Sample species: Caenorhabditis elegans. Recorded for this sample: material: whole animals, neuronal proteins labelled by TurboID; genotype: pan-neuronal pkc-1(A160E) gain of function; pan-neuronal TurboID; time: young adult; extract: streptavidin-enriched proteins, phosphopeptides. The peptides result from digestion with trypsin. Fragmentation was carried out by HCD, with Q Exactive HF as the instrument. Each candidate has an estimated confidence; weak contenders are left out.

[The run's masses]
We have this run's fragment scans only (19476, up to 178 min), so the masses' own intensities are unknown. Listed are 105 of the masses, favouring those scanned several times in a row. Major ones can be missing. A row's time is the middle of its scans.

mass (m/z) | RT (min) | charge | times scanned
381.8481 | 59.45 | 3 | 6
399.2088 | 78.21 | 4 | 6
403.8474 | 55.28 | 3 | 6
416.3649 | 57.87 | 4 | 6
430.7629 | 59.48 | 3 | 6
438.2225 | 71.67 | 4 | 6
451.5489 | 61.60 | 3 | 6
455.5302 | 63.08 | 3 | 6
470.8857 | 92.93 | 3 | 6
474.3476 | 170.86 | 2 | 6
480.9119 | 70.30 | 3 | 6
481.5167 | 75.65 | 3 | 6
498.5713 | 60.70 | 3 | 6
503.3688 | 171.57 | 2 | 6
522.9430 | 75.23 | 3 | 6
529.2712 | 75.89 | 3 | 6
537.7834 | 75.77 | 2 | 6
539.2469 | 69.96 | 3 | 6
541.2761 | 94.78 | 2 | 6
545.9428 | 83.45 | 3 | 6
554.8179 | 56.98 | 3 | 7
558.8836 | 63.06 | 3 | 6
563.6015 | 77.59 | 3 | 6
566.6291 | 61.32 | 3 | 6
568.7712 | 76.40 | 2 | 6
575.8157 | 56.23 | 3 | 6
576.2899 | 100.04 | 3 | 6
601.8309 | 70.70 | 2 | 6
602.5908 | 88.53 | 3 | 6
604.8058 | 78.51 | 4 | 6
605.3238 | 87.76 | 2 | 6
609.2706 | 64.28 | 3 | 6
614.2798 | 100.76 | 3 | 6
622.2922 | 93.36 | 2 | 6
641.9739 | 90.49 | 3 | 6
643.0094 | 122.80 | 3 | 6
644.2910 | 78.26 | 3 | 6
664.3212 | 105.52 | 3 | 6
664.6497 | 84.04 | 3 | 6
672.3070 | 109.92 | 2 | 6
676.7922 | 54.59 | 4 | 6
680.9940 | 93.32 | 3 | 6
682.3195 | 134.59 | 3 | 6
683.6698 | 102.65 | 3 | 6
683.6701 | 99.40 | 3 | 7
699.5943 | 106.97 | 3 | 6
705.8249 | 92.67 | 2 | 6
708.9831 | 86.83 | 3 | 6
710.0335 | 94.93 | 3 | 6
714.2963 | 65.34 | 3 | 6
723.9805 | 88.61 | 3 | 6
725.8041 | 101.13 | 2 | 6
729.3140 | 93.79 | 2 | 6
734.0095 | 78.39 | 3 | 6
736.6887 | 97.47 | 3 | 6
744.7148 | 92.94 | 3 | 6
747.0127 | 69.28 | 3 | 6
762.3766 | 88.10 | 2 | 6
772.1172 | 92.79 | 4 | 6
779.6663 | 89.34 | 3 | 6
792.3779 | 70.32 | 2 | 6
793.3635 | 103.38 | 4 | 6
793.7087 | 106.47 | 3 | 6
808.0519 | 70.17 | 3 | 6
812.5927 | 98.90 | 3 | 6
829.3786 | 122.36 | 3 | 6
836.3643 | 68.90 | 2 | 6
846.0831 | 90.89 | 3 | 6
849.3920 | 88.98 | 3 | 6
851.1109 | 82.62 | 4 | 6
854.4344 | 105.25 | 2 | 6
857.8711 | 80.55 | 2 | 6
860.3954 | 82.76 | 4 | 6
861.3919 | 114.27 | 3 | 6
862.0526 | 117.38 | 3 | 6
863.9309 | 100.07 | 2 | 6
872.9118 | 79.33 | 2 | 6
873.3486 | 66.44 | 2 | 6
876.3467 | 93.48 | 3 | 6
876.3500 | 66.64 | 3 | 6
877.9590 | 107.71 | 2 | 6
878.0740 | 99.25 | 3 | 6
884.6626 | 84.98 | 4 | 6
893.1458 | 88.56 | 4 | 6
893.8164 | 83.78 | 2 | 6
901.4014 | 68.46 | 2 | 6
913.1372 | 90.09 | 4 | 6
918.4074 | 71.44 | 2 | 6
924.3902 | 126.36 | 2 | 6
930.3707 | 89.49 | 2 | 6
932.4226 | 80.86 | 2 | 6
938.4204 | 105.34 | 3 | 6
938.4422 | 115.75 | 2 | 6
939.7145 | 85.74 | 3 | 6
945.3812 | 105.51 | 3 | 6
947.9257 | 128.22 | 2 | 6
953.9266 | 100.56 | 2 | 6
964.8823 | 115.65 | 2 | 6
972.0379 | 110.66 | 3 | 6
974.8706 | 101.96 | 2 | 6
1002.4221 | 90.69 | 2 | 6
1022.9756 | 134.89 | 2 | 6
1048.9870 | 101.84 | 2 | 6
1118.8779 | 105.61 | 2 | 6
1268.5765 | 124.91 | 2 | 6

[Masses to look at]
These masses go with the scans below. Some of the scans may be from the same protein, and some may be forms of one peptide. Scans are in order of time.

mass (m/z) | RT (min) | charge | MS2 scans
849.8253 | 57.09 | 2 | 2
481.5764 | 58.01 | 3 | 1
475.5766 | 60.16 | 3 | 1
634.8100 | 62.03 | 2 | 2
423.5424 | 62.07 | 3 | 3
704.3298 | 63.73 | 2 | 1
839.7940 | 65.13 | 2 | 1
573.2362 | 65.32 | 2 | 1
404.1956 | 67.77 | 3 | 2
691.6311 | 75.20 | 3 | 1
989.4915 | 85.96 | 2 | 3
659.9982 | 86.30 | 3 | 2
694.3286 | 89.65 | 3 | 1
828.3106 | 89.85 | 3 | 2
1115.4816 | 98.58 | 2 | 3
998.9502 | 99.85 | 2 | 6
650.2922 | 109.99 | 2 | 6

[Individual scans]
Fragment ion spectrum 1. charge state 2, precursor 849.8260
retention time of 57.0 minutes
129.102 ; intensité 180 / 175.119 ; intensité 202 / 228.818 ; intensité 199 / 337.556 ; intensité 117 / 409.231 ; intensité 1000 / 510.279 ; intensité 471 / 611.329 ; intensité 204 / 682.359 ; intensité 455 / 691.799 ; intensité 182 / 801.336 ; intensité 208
Annotation: {"y1+ +R": 175.119, "y3+ +PH": 409.231, "y4+ +T": 510.279, "y5+ +T": 611.329, "y6+ +A": 682.359, "y13-H3PO4++": 691.799}
Likeliest peptide: MSSGS[Phospho]DDEQATTPHR - 50%; or MSS[Phospho]GSDDEQATTPHR - 35%
Same sequence; the site is what is uncertain.

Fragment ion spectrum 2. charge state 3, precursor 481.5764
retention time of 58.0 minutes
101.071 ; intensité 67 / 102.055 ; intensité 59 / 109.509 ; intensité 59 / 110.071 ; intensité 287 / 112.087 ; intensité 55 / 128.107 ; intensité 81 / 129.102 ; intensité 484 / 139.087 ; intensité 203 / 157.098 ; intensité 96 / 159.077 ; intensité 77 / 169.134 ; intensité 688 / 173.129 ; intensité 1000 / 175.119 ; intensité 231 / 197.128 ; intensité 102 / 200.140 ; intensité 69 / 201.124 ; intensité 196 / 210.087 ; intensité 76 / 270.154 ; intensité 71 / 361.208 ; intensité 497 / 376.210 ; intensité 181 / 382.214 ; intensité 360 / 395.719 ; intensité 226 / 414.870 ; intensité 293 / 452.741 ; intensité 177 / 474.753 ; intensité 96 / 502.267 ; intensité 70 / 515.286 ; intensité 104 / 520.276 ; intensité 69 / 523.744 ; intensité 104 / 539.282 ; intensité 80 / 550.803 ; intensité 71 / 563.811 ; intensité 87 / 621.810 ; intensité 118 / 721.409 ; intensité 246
Annotation: {"y1+ +R": 175.119, "y6+": 721.409, "y6++": 361.208, "y9++ +GTS[Phospho]": 523.744, "y11++ +PV": 621.810, "y11+++": 414.870, "b2+ +TV": 201.124, "y7-H3PO4++": 395.719, "y9-H3PO4++": 474.753, "a2+": 173.129, "internal-VG-CO": 129.102, "internal-VG": 157.098, "internal-GT": 159.077, "internal-VP-CO": 169.134, "internal-VP": 197.128, "imm(H)": 110.071, "imm(R-NH3)": 112.087}
Likeliest peptide: TVPVGTS[Phospho]PPKHSR - 90%

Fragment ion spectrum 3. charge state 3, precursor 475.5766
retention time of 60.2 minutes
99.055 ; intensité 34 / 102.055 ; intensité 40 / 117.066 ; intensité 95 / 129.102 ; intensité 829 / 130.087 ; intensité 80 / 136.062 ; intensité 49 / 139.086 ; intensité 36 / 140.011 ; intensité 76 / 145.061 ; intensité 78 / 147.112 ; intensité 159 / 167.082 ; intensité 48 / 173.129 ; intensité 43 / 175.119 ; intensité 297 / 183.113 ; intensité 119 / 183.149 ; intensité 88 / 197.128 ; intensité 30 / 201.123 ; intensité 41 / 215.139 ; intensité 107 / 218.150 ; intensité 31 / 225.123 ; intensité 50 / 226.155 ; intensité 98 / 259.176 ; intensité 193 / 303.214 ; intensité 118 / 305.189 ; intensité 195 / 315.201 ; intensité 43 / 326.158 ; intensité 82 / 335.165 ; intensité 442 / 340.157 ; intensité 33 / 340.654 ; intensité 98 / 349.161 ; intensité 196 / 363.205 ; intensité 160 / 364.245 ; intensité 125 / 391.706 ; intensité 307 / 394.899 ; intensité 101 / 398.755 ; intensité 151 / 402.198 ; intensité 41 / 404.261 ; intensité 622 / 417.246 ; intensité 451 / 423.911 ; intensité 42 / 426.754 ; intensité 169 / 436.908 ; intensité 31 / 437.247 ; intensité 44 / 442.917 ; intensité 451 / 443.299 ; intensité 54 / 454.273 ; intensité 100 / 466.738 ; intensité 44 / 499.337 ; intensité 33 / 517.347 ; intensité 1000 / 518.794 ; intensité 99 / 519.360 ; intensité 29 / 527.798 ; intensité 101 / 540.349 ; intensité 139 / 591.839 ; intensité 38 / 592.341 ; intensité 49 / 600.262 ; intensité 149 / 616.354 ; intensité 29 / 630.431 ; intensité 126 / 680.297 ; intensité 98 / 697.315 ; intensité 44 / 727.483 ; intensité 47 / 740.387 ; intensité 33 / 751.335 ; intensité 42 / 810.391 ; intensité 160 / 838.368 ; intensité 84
Annotation: {"y1+ +R": 175.119, "y2+ +K": 303.214, "y3+ +T": 404.261, "y4+ +L": 517.347, "y4++": 259.176, "y5+ +I": 630.431, "y6+ +P": 727.483, "y6++": 364.245, "b2+ +GS": 145.061, "b4+ +KE": 402.198, "y4-H2O+": 499.337, "y7-H3PO4++": 398.755, "y9-H3PO4++": 527.798, "b6-H3PO4+": 600.262, "b7-H3PO4+": 697.315, "b7-H3PO4++": 349.161, "a2+": 117.066, "precursor-H3PO4+++": 442.917, "internal-LT-H2O": 197.128, "internal-LT": 215.139, "imm(E)": 102.055}
Likeliest peptide: GSKEES[Phospho]PILTKR - 99%

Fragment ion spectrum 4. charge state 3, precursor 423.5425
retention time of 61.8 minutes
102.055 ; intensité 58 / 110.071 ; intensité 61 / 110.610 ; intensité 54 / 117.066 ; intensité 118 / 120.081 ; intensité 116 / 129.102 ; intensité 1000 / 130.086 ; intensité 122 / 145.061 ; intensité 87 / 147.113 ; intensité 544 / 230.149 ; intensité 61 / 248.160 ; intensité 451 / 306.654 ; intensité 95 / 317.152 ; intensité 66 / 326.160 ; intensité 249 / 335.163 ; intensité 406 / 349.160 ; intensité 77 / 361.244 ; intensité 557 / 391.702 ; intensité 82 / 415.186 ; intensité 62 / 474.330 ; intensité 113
Relative to scan 3, the neutral mass is about 156.10 Da lighter. The peaks in common include that scan's b2+. Shifted by that mass: scan 3's y2+ to 147.113 (y1+ here), y3+ to 248.160 (y2+ here), y4+ to 361.244 (y3+ here), y5+ to 474.330 (y4+ here).
Annotation: {"y1+ +K": 147.113, "y2+ +T": 248.160, "y3+ +L": 361.244, "y4+ +I": 474.330, "b2+ +GS": 145.061, "y1-H2O+": 129.102, "y1-NH3+": 130.086, "y2-H2O+": 230.149, "b7-H3PO4++": 349.160, "a2+": 117.066, "imm(E)": 102.055}
Likeliest peptide: GSKEES[Phospho]PILTK - 95%; or GS[Phospho]KEESPILTK - 5%
Same sequence; the site is what is uncertain.

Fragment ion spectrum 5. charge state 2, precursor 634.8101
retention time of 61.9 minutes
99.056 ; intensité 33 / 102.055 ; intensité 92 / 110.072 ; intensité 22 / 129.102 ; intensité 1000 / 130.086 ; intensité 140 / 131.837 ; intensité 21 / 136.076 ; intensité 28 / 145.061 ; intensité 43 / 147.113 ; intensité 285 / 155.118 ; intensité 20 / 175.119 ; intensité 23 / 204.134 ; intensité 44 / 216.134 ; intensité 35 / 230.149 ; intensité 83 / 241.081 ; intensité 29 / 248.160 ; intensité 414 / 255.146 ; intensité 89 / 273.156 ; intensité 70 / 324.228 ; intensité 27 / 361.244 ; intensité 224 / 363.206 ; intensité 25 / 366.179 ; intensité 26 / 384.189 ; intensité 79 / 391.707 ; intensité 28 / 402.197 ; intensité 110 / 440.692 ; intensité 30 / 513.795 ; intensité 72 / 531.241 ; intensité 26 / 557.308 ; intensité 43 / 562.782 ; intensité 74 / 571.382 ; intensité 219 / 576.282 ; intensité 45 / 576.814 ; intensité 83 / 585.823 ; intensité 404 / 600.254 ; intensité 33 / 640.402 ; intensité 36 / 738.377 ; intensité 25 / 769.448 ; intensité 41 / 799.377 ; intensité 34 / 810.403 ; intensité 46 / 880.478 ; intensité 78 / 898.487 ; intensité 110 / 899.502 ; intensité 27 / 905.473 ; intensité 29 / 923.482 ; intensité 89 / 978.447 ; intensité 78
Same neutral mass as scan 4, in a different charge state and at about the same time. The peaks in common include that scan's b2+, y1+, y2+ and y3+.
Annotation: {"y1+ +K": 147.113, "y2+ +T": 248.160, "y3+ +L": 361.244, "y5+ +PI": 571.382, "y6+ +S[Phospho]": 738.377, "y9++ +KEE": 562.782, "b2+ +GS": 145.061, "b3+ +K": 273.156, "b4+ +E": 402.197, "b5+ +E": 531.241, "y1-H2O+": 129.102, "y1-NH3+": 130.086, "y2-H2O+": 230.149, "y6-H3PO4+": 640.402, "y7-H3PO4+": 769.448, "y8-H3PO4+": 898.487, "y8-H2O+": 978.447, "y9-H3PO4++": 513.795, "y10-H3PO4++": 557.308, "b3-H2O+": 255.146, "b4-H2O+": 384.189, "b8-H3PO4+": 810.403, "b9-H3PO4+": 923.482, "precursor-H3PO4++": 585.823, "internal-SK": 216.134, "internal-PIL": 324.228, "imm(E)": 102.055}
Likeliest peptide: GSKEES[Phospho]PILTK - 99%

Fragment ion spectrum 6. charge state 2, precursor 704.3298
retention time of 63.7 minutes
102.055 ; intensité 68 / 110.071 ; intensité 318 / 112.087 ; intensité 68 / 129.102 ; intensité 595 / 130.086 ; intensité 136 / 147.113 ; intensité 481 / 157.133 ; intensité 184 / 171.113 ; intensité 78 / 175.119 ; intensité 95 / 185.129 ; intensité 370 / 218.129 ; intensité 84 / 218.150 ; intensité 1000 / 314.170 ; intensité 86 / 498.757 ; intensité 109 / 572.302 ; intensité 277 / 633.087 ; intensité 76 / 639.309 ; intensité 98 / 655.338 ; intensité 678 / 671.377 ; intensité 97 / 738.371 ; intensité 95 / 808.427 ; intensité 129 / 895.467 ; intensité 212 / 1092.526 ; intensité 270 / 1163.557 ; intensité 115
Annotation: {"y1+ +K": 147.113, "y2+ +A": 218.150, "b2+ +LA": 185.129, "b3+ +E": 314.170, "b6+ +TSH": 639.309, "b7+ +V": 738.371, "y1-H2O+": 129.102, "y1-NH3+": 130.086, "y6-H3PO4+": 572.302, "y7-H3PO4+": 671.377, "y8-H3PO4+": 808.427, "y9-H3PO4+": 895.467, "y10-H3PO4++": 498.757, "b11-H3PO4+": 1092.526, "a2+": 157.133, "precursor-H3PO4++": 655.338, "internal-VA": 171.113, "imm(E)": 102.055, "imm(H)": 110.071}
Likeliest peptide: LAETSHVAS[Phospho]VDAK - 99%

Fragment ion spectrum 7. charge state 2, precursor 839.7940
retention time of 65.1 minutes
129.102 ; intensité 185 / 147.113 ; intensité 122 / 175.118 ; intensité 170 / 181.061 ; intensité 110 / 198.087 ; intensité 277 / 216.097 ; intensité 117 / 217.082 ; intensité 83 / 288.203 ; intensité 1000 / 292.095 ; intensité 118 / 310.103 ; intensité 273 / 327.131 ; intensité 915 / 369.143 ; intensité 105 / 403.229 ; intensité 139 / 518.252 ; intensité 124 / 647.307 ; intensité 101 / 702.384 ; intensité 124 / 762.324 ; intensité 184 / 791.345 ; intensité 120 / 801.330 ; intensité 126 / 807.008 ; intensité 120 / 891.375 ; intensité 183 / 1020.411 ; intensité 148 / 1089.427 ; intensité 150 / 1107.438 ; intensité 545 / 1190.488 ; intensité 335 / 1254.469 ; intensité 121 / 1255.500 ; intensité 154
Annotation: {"y1+ +R": 175.118, "y2+ +L": 288.203, "y3+ +D": 403.229, "y4+ +D": 518.252, "y5+ +E": 647.307, "y6+ +D": 762.324, "y7+ +E": 891.375, "y8+ +E": 1020.411, "y9+ +S": 1107.438, "y10+ +M[Oxidation]": 1254.469, "y9-H2O+": 1089.427, "b2-H3PO4+": 198.087, "b3-H3PO4+": 327.131, "internal-SE": 217.082}
Likeliest peptide: S[Phospho]QEM[Oxidation]SEEDEDDLR - 99%

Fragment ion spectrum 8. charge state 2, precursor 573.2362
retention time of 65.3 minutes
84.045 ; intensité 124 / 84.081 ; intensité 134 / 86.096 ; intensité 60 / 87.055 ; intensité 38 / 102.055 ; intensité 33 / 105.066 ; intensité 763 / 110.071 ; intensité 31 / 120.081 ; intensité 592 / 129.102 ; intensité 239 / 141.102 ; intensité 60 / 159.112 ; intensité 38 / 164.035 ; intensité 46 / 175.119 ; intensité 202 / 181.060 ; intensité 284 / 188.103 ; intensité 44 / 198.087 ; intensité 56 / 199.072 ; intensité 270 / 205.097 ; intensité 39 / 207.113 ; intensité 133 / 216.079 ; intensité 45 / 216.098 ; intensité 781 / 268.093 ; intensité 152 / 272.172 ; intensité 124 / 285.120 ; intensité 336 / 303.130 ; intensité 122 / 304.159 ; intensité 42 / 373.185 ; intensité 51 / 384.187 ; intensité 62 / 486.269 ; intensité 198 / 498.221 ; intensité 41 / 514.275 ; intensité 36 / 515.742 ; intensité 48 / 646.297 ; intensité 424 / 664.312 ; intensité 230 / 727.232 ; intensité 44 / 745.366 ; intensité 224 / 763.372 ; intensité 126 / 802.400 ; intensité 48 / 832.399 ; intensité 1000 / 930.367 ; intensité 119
Annotation: {"y1+ +R": 175.119, "y2+ +E": 304.159, "y7+": 930.367, "b2+ +SQ": 216.098, "b3+ +S": 303.130, "y3-H3PO4+": 373.185, "y4-H3PO4+": 486.269, "y5-H3PO4+": 646.297, "y6-H3PO4+": 745.366, "y7-H3PO4+": 832.399, "b2-H2O+": 198.087, "b2-NH3+": 199.072, "b3-H2O+": 285.120, "b4-H2O+": 384.187, "a2+": 188.103, "imm(E-H2O)": 84.045, "imm(L/I)": 86.096, "imm(E)": 102.055}
Likeliest peptide: SQSVC[Carbamidomethyl]LS[Phospho]ER - 99%

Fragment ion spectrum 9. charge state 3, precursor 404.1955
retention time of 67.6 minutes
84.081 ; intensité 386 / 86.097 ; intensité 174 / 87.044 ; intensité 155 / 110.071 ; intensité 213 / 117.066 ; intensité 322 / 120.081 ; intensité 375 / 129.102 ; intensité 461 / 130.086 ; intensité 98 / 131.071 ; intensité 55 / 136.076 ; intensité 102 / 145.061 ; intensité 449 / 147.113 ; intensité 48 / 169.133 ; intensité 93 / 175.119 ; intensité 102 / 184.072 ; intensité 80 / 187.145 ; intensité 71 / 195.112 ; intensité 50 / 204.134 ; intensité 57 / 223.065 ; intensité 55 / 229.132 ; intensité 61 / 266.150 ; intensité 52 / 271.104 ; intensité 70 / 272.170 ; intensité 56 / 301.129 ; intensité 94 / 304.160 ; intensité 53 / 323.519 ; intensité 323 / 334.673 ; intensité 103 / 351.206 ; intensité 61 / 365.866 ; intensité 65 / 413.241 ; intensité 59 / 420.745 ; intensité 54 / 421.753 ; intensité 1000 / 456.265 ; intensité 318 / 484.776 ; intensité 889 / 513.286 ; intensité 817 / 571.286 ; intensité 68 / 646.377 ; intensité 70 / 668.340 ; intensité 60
Annotation: {"y1+ +R": 175.119, "y2+ +P": 272.170, "y5+ +FAR": 646.377, "y7++ +PV": 421.753, "b2+ +SG": 145.061, "y7-NH3++": 413.241, "y8-H3PO4++": 456.265, "y9-H3PO4++": 484.776, "y10-H3PO4++": 513.286, "b3-H2O+": 184.072, "b4-H3PO4+": 271.104, "a2+": 117.066, "imm(F)": 120.081}
Likeliest peptide: SGGS[Phospho]PVFARPR - 99%

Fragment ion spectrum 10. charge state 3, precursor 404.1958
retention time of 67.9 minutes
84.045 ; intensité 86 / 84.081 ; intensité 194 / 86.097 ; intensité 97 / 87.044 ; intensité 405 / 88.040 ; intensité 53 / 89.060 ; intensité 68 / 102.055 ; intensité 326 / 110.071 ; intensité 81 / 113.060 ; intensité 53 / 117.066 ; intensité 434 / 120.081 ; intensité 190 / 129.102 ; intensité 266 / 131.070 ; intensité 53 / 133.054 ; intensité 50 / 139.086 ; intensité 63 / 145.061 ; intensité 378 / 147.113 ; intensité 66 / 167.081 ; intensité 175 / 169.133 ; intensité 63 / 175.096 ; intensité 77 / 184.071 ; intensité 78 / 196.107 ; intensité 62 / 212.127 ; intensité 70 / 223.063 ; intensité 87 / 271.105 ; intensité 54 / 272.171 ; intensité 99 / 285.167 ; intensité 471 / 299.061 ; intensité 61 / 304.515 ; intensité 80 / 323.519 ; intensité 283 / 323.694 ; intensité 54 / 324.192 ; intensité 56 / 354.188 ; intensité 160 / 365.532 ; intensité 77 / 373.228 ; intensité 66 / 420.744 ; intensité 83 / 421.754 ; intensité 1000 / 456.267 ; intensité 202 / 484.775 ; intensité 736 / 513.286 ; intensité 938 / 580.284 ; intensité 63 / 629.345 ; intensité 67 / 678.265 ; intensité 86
The same precursor as scan 9 and at about the same time. The peaks in common include scan 9's b2+, y2+ and y7++.
Annotation: {"y2+ +PR": 272.171, "y5++ +FAR": 323.694, "y6++ +V": 373.228, "y7++ +P": 421.754, "b2+ +SG": 145.061, "y8-H3PO4++": 456.267, "y9-H3PO4++": 484.775, "y10-H3PO4++": 513.286, "b3-H2O+": 184.071, "b4-H3PO4+": 271.105, "a2+": 117.066, "imm(F)": 120.081}
Likeliest peptide: SGGS[Phospho]PVFARPR - 99%

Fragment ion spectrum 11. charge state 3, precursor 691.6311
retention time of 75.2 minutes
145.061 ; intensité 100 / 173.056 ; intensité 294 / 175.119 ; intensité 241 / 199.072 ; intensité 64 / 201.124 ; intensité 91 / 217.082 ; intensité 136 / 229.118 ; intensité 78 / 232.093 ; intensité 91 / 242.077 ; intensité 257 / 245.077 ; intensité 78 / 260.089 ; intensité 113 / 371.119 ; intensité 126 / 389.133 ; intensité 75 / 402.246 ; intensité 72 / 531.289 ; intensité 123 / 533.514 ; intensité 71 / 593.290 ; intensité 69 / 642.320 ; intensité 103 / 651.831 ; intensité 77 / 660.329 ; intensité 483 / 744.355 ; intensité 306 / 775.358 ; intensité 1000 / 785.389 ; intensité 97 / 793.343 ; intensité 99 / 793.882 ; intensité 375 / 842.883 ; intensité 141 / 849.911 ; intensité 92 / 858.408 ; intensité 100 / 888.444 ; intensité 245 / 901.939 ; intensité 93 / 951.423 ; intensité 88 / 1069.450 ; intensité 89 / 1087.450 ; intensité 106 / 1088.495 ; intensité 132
Annotation: {"y1+ +R": 175.119, "y3+ +NL": 402.246, "y4+ +E": 531.289, "y5+ +E": 660.329, "y6+ +D": 775.358, "y7+ +I": 888.444, "y13++": 793.343, "y14++ +V": 842.883, "b2+ +DG": 173.056, "b3+ +S": 260.089, "b4+ +E": 389.133, "y5-H2O+": 642.320, "y13-H3PO4++": 744.355, "y15-H3PO4++": 858.408, "y16-H3PO4++": 901.939, "b3-H2O+": 242.077, "b4-H2O+": 371.119, "a2+": 145.061, "a3+": 232.093, "internal-SE-H2O": 199.072, "internal-EV-CO": 201.124, "internal-SE": 217.082, "internal-EV": 229.118, "internal-DE": 245.077}
Likeliest peptide: DGSEVSRSS[Phospho]AEIDEENLR - 45%; or DGSEVSRS[Phospho]SAEIDEENLR - 35%; or DGSEVS[Phospho]RSSAEIDEENLR - 20%
Same sequence; the site is what is uncertain.

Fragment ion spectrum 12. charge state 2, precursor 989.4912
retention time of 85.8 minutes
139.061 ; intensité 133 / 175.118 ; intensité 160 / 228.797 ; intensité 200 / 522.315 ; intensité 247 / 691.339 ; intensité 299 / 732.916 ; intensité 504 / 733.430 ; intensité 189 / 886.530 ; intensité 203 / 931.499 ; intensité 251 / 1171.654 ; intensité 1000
Annotation: {"y1+ +R": 175.118, "y4+ +PHI": 522.315, "y8+": 886.530, "y11+ +PST": 1171.654, "y14++ +PPV": 732.916}
Likeliest peptide: ASTSS[Phospho]PPVPSTPAPVPHIR - 65%; or AS[Phospho]TSSPPVPSTPAPVPHIR - 10%; or ASTS[Phospho]SPPVPSTPAPVPHIR - 10%; or AST[Phospho]SSPPVPSTPAPVPHIR - 5%
Same sequence; the site is what is uncertain.

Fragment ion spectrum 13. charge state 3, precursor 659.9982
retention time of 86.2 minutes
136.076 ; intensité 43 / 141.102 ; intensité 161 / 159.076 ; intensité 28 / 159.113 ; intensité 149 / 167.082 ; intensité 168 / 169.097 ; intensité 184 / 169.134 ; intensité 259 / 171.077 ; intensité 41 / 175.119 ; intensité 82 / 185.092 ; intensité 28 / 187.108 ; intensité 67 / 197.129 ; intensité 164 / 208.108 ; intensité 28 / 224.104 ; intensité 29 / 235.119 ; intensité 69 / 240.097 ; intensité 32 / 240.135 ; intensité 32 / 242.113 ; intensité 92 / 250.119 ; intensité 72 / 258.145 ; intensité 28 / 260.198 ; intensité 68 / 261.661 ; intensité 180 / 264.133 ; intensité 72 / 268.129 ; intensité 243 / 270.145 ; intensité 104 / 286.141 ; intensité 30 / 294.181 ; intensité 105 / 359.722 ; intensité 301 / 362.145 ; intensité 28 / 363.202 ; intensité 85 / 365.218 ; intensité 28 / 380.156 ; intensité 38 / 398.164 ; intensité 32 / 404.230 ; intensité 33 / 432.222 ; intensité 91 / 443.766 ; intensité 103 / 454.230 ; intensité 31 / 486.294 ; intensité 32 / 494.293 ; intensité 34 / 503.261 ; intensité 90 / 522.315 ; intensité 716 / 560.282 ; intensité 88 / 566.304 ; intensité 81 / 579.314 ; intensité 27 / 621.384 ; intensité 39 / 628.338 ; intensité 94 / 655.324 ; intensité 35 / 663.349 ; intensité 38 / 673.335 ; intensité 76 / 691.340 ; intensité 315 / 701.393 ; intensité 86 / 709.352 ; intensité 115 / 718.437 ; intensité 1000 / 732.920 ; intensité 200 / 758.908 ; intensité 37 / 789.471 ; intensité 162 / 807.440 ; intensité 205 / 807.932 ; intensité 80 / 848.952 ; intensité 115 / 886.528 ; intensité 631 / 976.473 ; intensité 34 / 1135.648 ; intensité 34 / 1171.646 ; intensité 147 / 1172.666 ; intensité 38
Annotation: {"y1+ +R": 175.119, "y4+ +PHI": 522.315, "y4++": 261.661, "y5+ +V": 621.384, "y6+ +P": 718.437, "y6++": 359.722, "y7+ +A": 789.471, "y8+ +P": 886.528, "y8++": 443.766, "y9++ +T": 494.293, "y14++": 732.920, "b2+ +AS": 159.076, "b3-H2O+": 242.113, "b8-H3PO4+": 709.352, "internal-PA-CO": 141.102, "internal-PS-H2O": 167.082, "internal-PA": 169.097, "internal-PV-CO": 169.134, "internal-PS": 185.092, "internal-PV": 197.129, "internal-PH": 235.119, "internal-PST-H2O": 268.129, "internal-TPA": 270.145, "internal-PST": 286.141, "internal-PPV": 294.181, "internal-PAPV": 365.218, "internal-PSTPA": 454.230, "internal-PPVPST": 579.314}
Likeliest peptide: ASTSS[Phospho]PPVPSTPAPVPHIR - 70%; or ASTS[Phospho]SPPVPSTPAPVPHIR - 15%; or AST[Phospho]SSPPVPSTPAPVPHIR - 10%
Same sequence; the site is what is uncertain.

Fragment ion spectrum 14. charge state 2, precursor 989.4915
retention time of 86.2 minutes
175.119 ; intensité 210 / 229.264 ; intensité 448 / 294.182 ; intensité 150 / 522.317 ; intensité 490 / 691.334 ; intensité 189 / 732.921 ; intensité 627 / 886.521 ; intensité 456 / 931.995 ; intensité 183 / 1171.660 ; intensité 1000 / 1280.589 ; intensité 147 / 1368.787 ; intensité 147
Annotation: {"y1+ +R": 175.119, "y4+ +PHI": 522.317, "y8+": 886.521, "y11+ +PST": 1171.660, "y14++ +PPV": 732.921, "internal-PPV": 294.182}
Likeliest peptide: ASTSS[Phospho]PPVPSTPAPVPHIR - 60%; or ASTS[Phospho]SPPVPSTPAPVPHIR - 10%; or AS[Phospho]TSSPPVPSTPAPVPHIR - 10%; or AST[Phospho]SSPPVPSTPAPVPHIR - 5%
Same sequence; the site is what is uncertain.

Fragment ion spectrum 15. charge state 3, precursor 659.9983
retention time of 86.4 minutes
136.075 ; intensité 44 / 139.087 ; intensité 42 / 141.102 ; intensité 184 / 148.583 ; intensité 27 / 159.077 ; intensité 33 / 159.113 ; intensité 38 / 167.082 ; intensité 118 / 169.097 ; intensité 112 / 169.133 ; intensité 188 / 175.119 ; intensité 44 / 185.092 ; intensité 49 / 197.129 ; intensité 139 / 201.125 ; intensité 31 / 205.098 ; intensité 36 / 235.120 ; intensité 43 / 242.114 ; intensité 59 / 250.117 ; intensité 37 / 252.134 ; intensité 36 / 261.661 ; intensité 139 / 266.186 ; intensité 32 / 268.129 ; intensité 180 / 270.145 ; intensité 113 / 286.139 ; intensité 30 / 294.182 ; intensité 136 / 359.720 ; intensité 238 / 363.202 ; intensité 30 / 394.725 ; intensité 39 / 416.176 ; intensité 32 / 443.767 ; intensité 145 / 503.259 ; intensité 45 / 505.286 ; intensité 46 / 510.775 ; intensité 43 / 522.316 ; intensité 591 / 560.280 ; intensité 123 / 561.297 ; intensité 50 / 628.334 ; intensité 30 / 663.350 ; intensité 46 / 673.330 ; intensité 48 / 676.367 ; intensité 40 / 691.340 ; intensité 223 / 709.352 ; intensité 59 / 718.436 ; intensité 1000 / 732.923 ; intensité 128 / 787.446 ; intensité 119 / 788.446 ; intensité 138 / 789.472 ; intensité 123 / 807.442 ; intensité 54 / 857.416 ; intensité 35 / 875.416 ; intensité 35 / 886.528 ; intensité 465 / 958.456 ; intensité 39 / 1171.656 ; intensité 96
Annotation: {"y1+ +R": 175.119, "y4+ +PHI": 522.316, "y4++": 261.661, "y6+ +PV": 718.436, "y6++": 359.720, "y7+ +A": 789.472, "y8+ +P": 886.528, "y8++": 443.767, "y11+ +PST": 1171.656, "y14++ +PPV": 732.923, "b2+ +AS": 159.077, "y4-NH3+": 505.286, "b3-H2O+": 242.114, "b5-H3PO4+": 416.176, "b8-H3PO4+": 709.352, "internal-PA-CO": 141.102, "internal-PS-H2O": 167.082, "internal-PA": 169.097, "internal-PV-CO": 169.133, "internal-PS": 185.092, "internal-PV": 197.129, "internal-PH": 235.120, "internal-TPA-H2O": 252.134, "internal-PST-H2O": 268.129, "internal-TPA": 270.145, "internal-PST": 286.139, "internal-PPV": 294.182}
Likeliest peptide: ASTSS[Phospho]PPVPSTPAPVPHIR - 65%; or ASTS[Phospho]SPPVPSTPAPVPHIR - 10%; or AST[Phospho]SSPPVPSTPAPVPHIR - 10%
Same sequence; the site is what is uncertain.

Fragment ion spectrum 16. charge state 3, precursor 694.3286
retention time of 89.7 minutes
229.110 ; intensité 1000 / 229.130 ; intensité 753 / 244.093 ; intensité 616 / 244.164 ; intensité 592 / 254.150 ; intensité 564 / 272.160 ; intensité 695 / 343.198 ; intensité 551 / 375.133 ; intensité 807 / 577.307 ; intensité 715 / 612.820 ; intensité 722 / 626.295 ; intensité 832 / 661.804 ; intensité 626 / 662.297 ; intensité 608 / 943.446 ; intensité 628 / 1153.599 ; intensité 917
Annotation: -
Likeliest peptide: no confident match

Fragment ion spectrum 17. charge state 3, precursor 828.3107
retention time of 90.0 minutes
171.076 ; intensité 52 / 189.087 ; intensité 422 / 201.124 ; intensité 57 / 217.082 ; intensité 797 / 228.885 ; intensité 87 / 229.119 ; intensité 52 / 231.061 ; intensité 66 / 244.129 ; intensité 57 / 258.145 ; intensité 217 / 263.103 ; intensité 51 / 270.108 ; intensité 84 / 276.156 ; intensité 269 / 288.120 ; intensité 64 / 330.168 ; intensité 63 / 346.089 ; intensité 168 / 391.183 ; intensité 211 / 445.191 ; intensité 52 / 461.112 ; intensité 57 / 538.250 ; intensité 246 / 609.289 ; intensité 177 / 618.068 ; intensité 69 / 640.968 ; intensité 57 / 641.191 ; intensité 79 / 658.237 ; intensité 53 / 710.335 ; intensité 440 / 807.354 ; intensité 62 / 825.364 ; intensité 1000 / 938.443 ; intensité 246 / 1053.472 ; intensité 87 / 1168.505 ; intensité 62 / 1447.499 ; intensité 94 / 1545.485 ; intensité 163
Annotation: {"y2+ +EK": 276.156, "y3+ +D": 391.183, "y4+ +F": 538.250, "y5+ +A": 609.289, "y6+ +T": 710.335, "y7+ +D": 825.364, "y8+ +I": 938.443, "y9+ +D": 1053.472, "y10+ +D": 1168.505, "b2+ +SE": 217.082, "b3+ +I": 330.168, "b4+ +D": 445.191, "b13+": 1545.485, "y2-H2O+": 258.145, "y7-H2O+": 807.354, "b13-H3PO4+": 1447.499, "a2+": 189.087, "internal-ID-CO": 201.124, "internal-ID": 229.119, "internal-DD": 231.061, "internal-DK": 244.129, "internal-FD": 263.103, "internal-DTA-H2O": 270.108, "internal-DTA": 288.120, "internal-DDD": 346.089, "internal-DDDD": 461.112}
Likeliest peptide: SEIDKS[Phospho]DDDDDDDIDTAFDEK - 99%

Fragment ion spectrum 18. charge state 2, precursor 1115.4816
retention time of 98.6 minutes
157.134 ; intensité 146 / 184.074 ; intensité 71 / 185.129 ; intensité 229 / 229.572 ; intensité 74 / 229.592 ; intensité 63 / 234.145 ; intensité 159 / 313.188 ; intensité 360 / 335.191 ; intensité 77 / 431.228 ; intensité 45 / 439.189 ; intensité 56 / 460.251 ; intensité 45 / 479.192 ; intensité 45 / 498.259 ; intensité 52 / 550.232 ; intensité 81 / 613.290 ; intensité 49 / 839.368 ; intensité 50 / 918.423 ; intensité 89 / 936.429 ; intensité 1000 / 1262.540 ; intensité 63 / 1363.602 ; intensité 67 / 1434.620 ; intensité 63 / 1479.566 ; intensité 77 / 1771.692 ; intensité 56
Annotation: {"y2+ +SK": 234.145, "y3+ +T": 335.191, "y4+ +Y": 498.259, "y5+ +D": 613.290, "y7+ +PE": 839.368, "y8+ +P": 936.429, "y13+": 1479.566, "b2+ +AL": 185.129, "b3+ +Q": 313.188, "b4+ +F": 460.251, "y8-H2O+": 918.423, "a2+": 157.134}
Likeliest peptide: ALQFGYATSSTS[Phospho]PPEDYTSK - 55%; or ALQFGYATSS[Phospho]TSPPEDYTSK - 15%; or ALQFGYATS[Phospho]STSPPEDYTSK - 10%; or ALQFGYAT[Phospho]SSTSPPEDYTSK - 5%
Same sequence; the site is what is uncertain.

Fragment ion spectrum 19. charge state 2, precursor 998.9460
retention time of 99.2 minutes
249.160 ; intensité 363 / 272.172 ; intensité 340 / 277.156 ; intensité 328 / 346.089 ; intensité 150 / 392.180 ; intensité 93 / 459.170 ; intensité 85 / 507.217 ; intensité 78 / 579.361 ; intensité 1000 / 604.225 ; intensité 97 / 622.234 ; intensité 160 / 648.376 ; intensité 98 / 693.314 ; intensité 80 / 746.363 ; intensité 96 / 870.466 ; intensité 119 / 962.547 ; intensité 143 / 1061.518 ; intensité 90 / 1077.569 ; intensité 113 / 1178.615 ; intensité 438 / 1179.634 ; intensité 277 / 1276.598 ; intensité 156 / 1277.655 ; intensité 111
Annotation: {"y2+ +PR": 272.172, "y5+ +PPL": 579.361, "y6+ +S[Phospho]": 746.363, "y12+": 1276.598, "b2+ +YL": 277.156, "b3+ +D": 392.180, "b4+ +D": 507.217, "b5+ +D": 622.234, "y6-H3PO4+": 648.376, "y10-H3PO4+": 962.547, "y11-H3PO4+": 1077.569, "y12-H3PO4+": 1178.615, "b5-H2O+": 604.225, "a2+": 249.160, "internal-DDD": 346.089, "internal-LDDD": 459.170}
Likeliest peptide: YLDDDVTDGGTVS[Phospho]PPLPR - 99%

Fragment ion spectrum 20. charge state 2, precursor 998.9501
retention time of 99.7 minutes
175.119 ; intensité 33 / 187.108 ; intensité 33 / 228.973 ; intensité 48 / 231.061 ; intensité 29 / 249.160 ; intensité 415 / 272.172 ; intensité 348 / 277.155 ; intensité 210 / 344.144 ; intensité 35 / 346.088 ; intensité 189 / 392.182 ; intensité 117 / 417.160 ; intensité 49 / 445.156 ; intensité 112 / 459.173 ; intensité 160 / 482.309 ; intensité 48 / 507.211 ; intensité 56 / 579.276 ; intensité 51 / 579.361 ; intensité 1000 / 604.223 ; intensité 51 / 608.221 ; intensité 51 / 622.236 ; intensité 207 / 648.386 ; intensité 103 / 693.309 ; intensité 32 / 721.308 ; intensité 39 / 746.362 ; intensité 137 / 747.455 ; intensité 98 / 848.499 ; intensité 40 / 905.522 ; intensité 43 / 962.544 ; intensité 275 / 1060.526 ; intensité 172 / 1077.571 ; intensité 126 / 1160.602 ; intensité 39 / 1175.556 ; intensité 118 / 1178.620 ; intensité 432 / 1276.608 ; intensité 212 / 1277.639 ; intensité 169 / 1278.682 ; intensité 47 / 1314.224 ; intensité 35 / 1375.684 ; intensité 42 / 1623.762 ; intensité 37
Same precursor as scan 19. Shared peaks include scan 19's b2+, b3+, b4+, b5+, y2+, y5+, y6+ and y12+.
Annotation: {"y1+ +R": 175.119, "y2+ +P": 272.172, "y4+ +PL": 482.309, "y5+ +P": 579.361, "y6+ +S[Phospho]": 746.362, "y10+": 1060.526, "y11+ +D": 1175.556, "y12+ +T": 1276.608, "y13+ +V": 1375.684, "b2+ +YL": 277.155, "b3+ +D": 392.182, "b4+ +D": 507.211, "b5+ +D": 622.236, "b6+ +V": 721.308, "y6-H3PO4+": 648.386, "y7-H3PO4+": 747.455, "y8-H3PO4+": 848.499, "y9-H3PO4+": 905.522, "y10-H3PO4+": 962.544, "y11-H3PO4+": 1077.571, "y11-H2O++": 579.276, "y12-H3PO4+": 1178.620, "b5-H2O+": 604.223, "a2+": 249.160, "a6+": 693.309, "internal-DD": 231.061, "internal-LDD": 344.144, "internal-DDD": 346.088, "internal-DDDV": 445.156, "internal-LDDD": 459.173}
Likeliest peptide: YLDDDVTDGGTVS[Phospho]PPLPR - 99%

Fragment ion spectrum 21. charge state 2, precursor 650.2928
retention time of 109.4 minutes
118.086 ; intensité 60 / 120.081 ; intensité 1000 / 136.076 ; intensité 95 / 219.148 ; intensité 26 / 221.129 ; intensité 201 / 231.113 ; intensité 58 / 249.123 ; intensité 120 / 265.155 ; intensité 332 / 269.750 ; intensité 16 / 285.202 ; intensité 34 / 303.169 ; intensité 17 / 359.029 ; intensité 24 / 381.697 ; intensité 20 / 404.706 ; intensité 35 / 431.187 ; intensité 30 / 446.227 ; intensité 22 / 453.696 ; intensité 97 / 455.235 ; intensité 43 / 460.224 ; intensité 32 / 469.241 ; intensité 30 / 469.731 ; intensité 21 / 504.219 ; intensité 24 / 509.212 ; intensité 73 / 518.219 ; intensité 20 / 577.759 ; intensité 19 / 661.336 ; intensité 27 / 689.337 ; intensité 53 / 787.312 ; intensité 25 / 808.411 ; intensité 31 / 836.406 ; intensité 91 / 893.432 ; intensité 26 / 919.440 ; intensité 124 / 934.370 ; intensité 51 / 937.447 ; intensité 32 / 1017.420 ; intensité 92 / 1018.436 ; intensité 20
Annotation: {"y1+ +V": 118.086, "y2+ +F": 265.155, "b2+ +RK": 285.202, "b6+": 787.312, "b7+ +F": 934.370, "b8++ +T": 518.219, "b6-H3PO4+": 689.337, "b7-H3PO4+": 836.406, "b8-H3PO4+": 937.447, "b8-H2O+": 1017.420, "b8-H2O++": 509.212, "internal-FT-CO": 221.129, "internal-FT-H2O": 231.113, "internal-FT": 249.123, "imm(F)": 120.081, "imm(Y)": 136.076}
Likeliest peptide: RKS[Phospho]DGYFTFV - 99%

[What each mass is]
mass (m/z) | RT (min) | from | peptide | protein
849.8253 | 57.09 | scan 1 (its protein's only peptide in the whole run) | MSSGS[Phospho]DDEQATTPHR (site uncertain) | nhr-1 (rests on one peptide)
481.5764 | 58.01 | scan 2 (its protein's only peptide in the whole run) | TVPVGTS[Phospho]PPKHSR | rbg-3 (rests on one peptide)
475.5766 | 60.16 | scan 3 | GSKEES[Phospho]PILTKR | CUB domain-containing protein (I2HAF0)
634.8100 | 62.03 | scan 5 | GSKEES[Phospho]PILTK | CUB domain-containing protein (I2HAF0)
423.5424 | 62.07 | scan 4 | GSKEES[Phospho]PILTK (site uncertain) | CUB domain-containing protein (I2HAF0)
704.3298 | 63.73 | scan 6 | LAETSHVAS[Phospho]VDAK | CUB domain-containing protein (I2HAF0)
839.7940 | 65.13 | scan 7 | S[Phospho]QEM[Oxidation]SEEDEDDLR | CUB domain-containing protein (I2HAF0)
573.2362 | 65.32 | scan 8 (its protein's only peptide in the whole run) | SQSVC[Carbamidomethyl]LS[Phospho]ER | rab-39 (rests on one peptide)
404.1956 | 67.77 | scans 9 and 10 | SGGS[Phospho]PVFARPR | CUB domain-containing protein (I2HAF0)
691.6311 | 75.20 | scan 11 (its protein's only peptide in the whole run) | DGSEVSRSS[Phospho]AEIDEENLR (site uncertain) | atx-3 (rests on one peptide)
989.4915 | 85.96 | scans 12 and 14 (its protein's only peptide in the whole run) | ASTSS[Phospho]PPVPSTPAPVPHIR (site uncertain) | blos-2 (rests on one peptide)
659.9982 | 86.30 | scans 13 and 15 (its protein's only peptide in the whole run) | ASTSS[Phospho]PPVPSTPAPVPHIR (site uncertain) | blos-2 (rests on one peptide)
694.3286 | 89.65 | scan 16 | unknown | -
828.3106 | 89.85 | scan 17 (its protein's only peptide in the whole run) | SEIDKS[Phospho]DDDDDDDIDTAFDEK | smu-2 (rests on one peptide)
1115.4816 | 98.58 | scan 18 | ALQFGYATSSTS[Phospho]PPEDYTSK (site uncertain) | jip-1
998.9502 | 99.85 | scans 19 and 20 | YLDDDVTDGGTVS[Phospho]PPLPR | jip-1
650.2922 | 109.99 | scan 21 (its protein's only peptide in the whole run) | RKS[Phospho]DGYFTFV | inx-1 (rests on one peptide)

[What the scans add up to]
- Scans 3, 4, 5, 6, 7, 9 and 10: 5 peptides of CUB domain-containing protein (CELE_T28D6.5, I2HAF0). These scans cover residues 353-365, 457-468, 579-589 and 812-824 of its 824 residues.
- Scans 18, 19 and 20: 2 peptides of PID domain-containing protein (jip-1, G4RZC8). These scans cover residues 395-412 and 586-605 of its 1001 residues.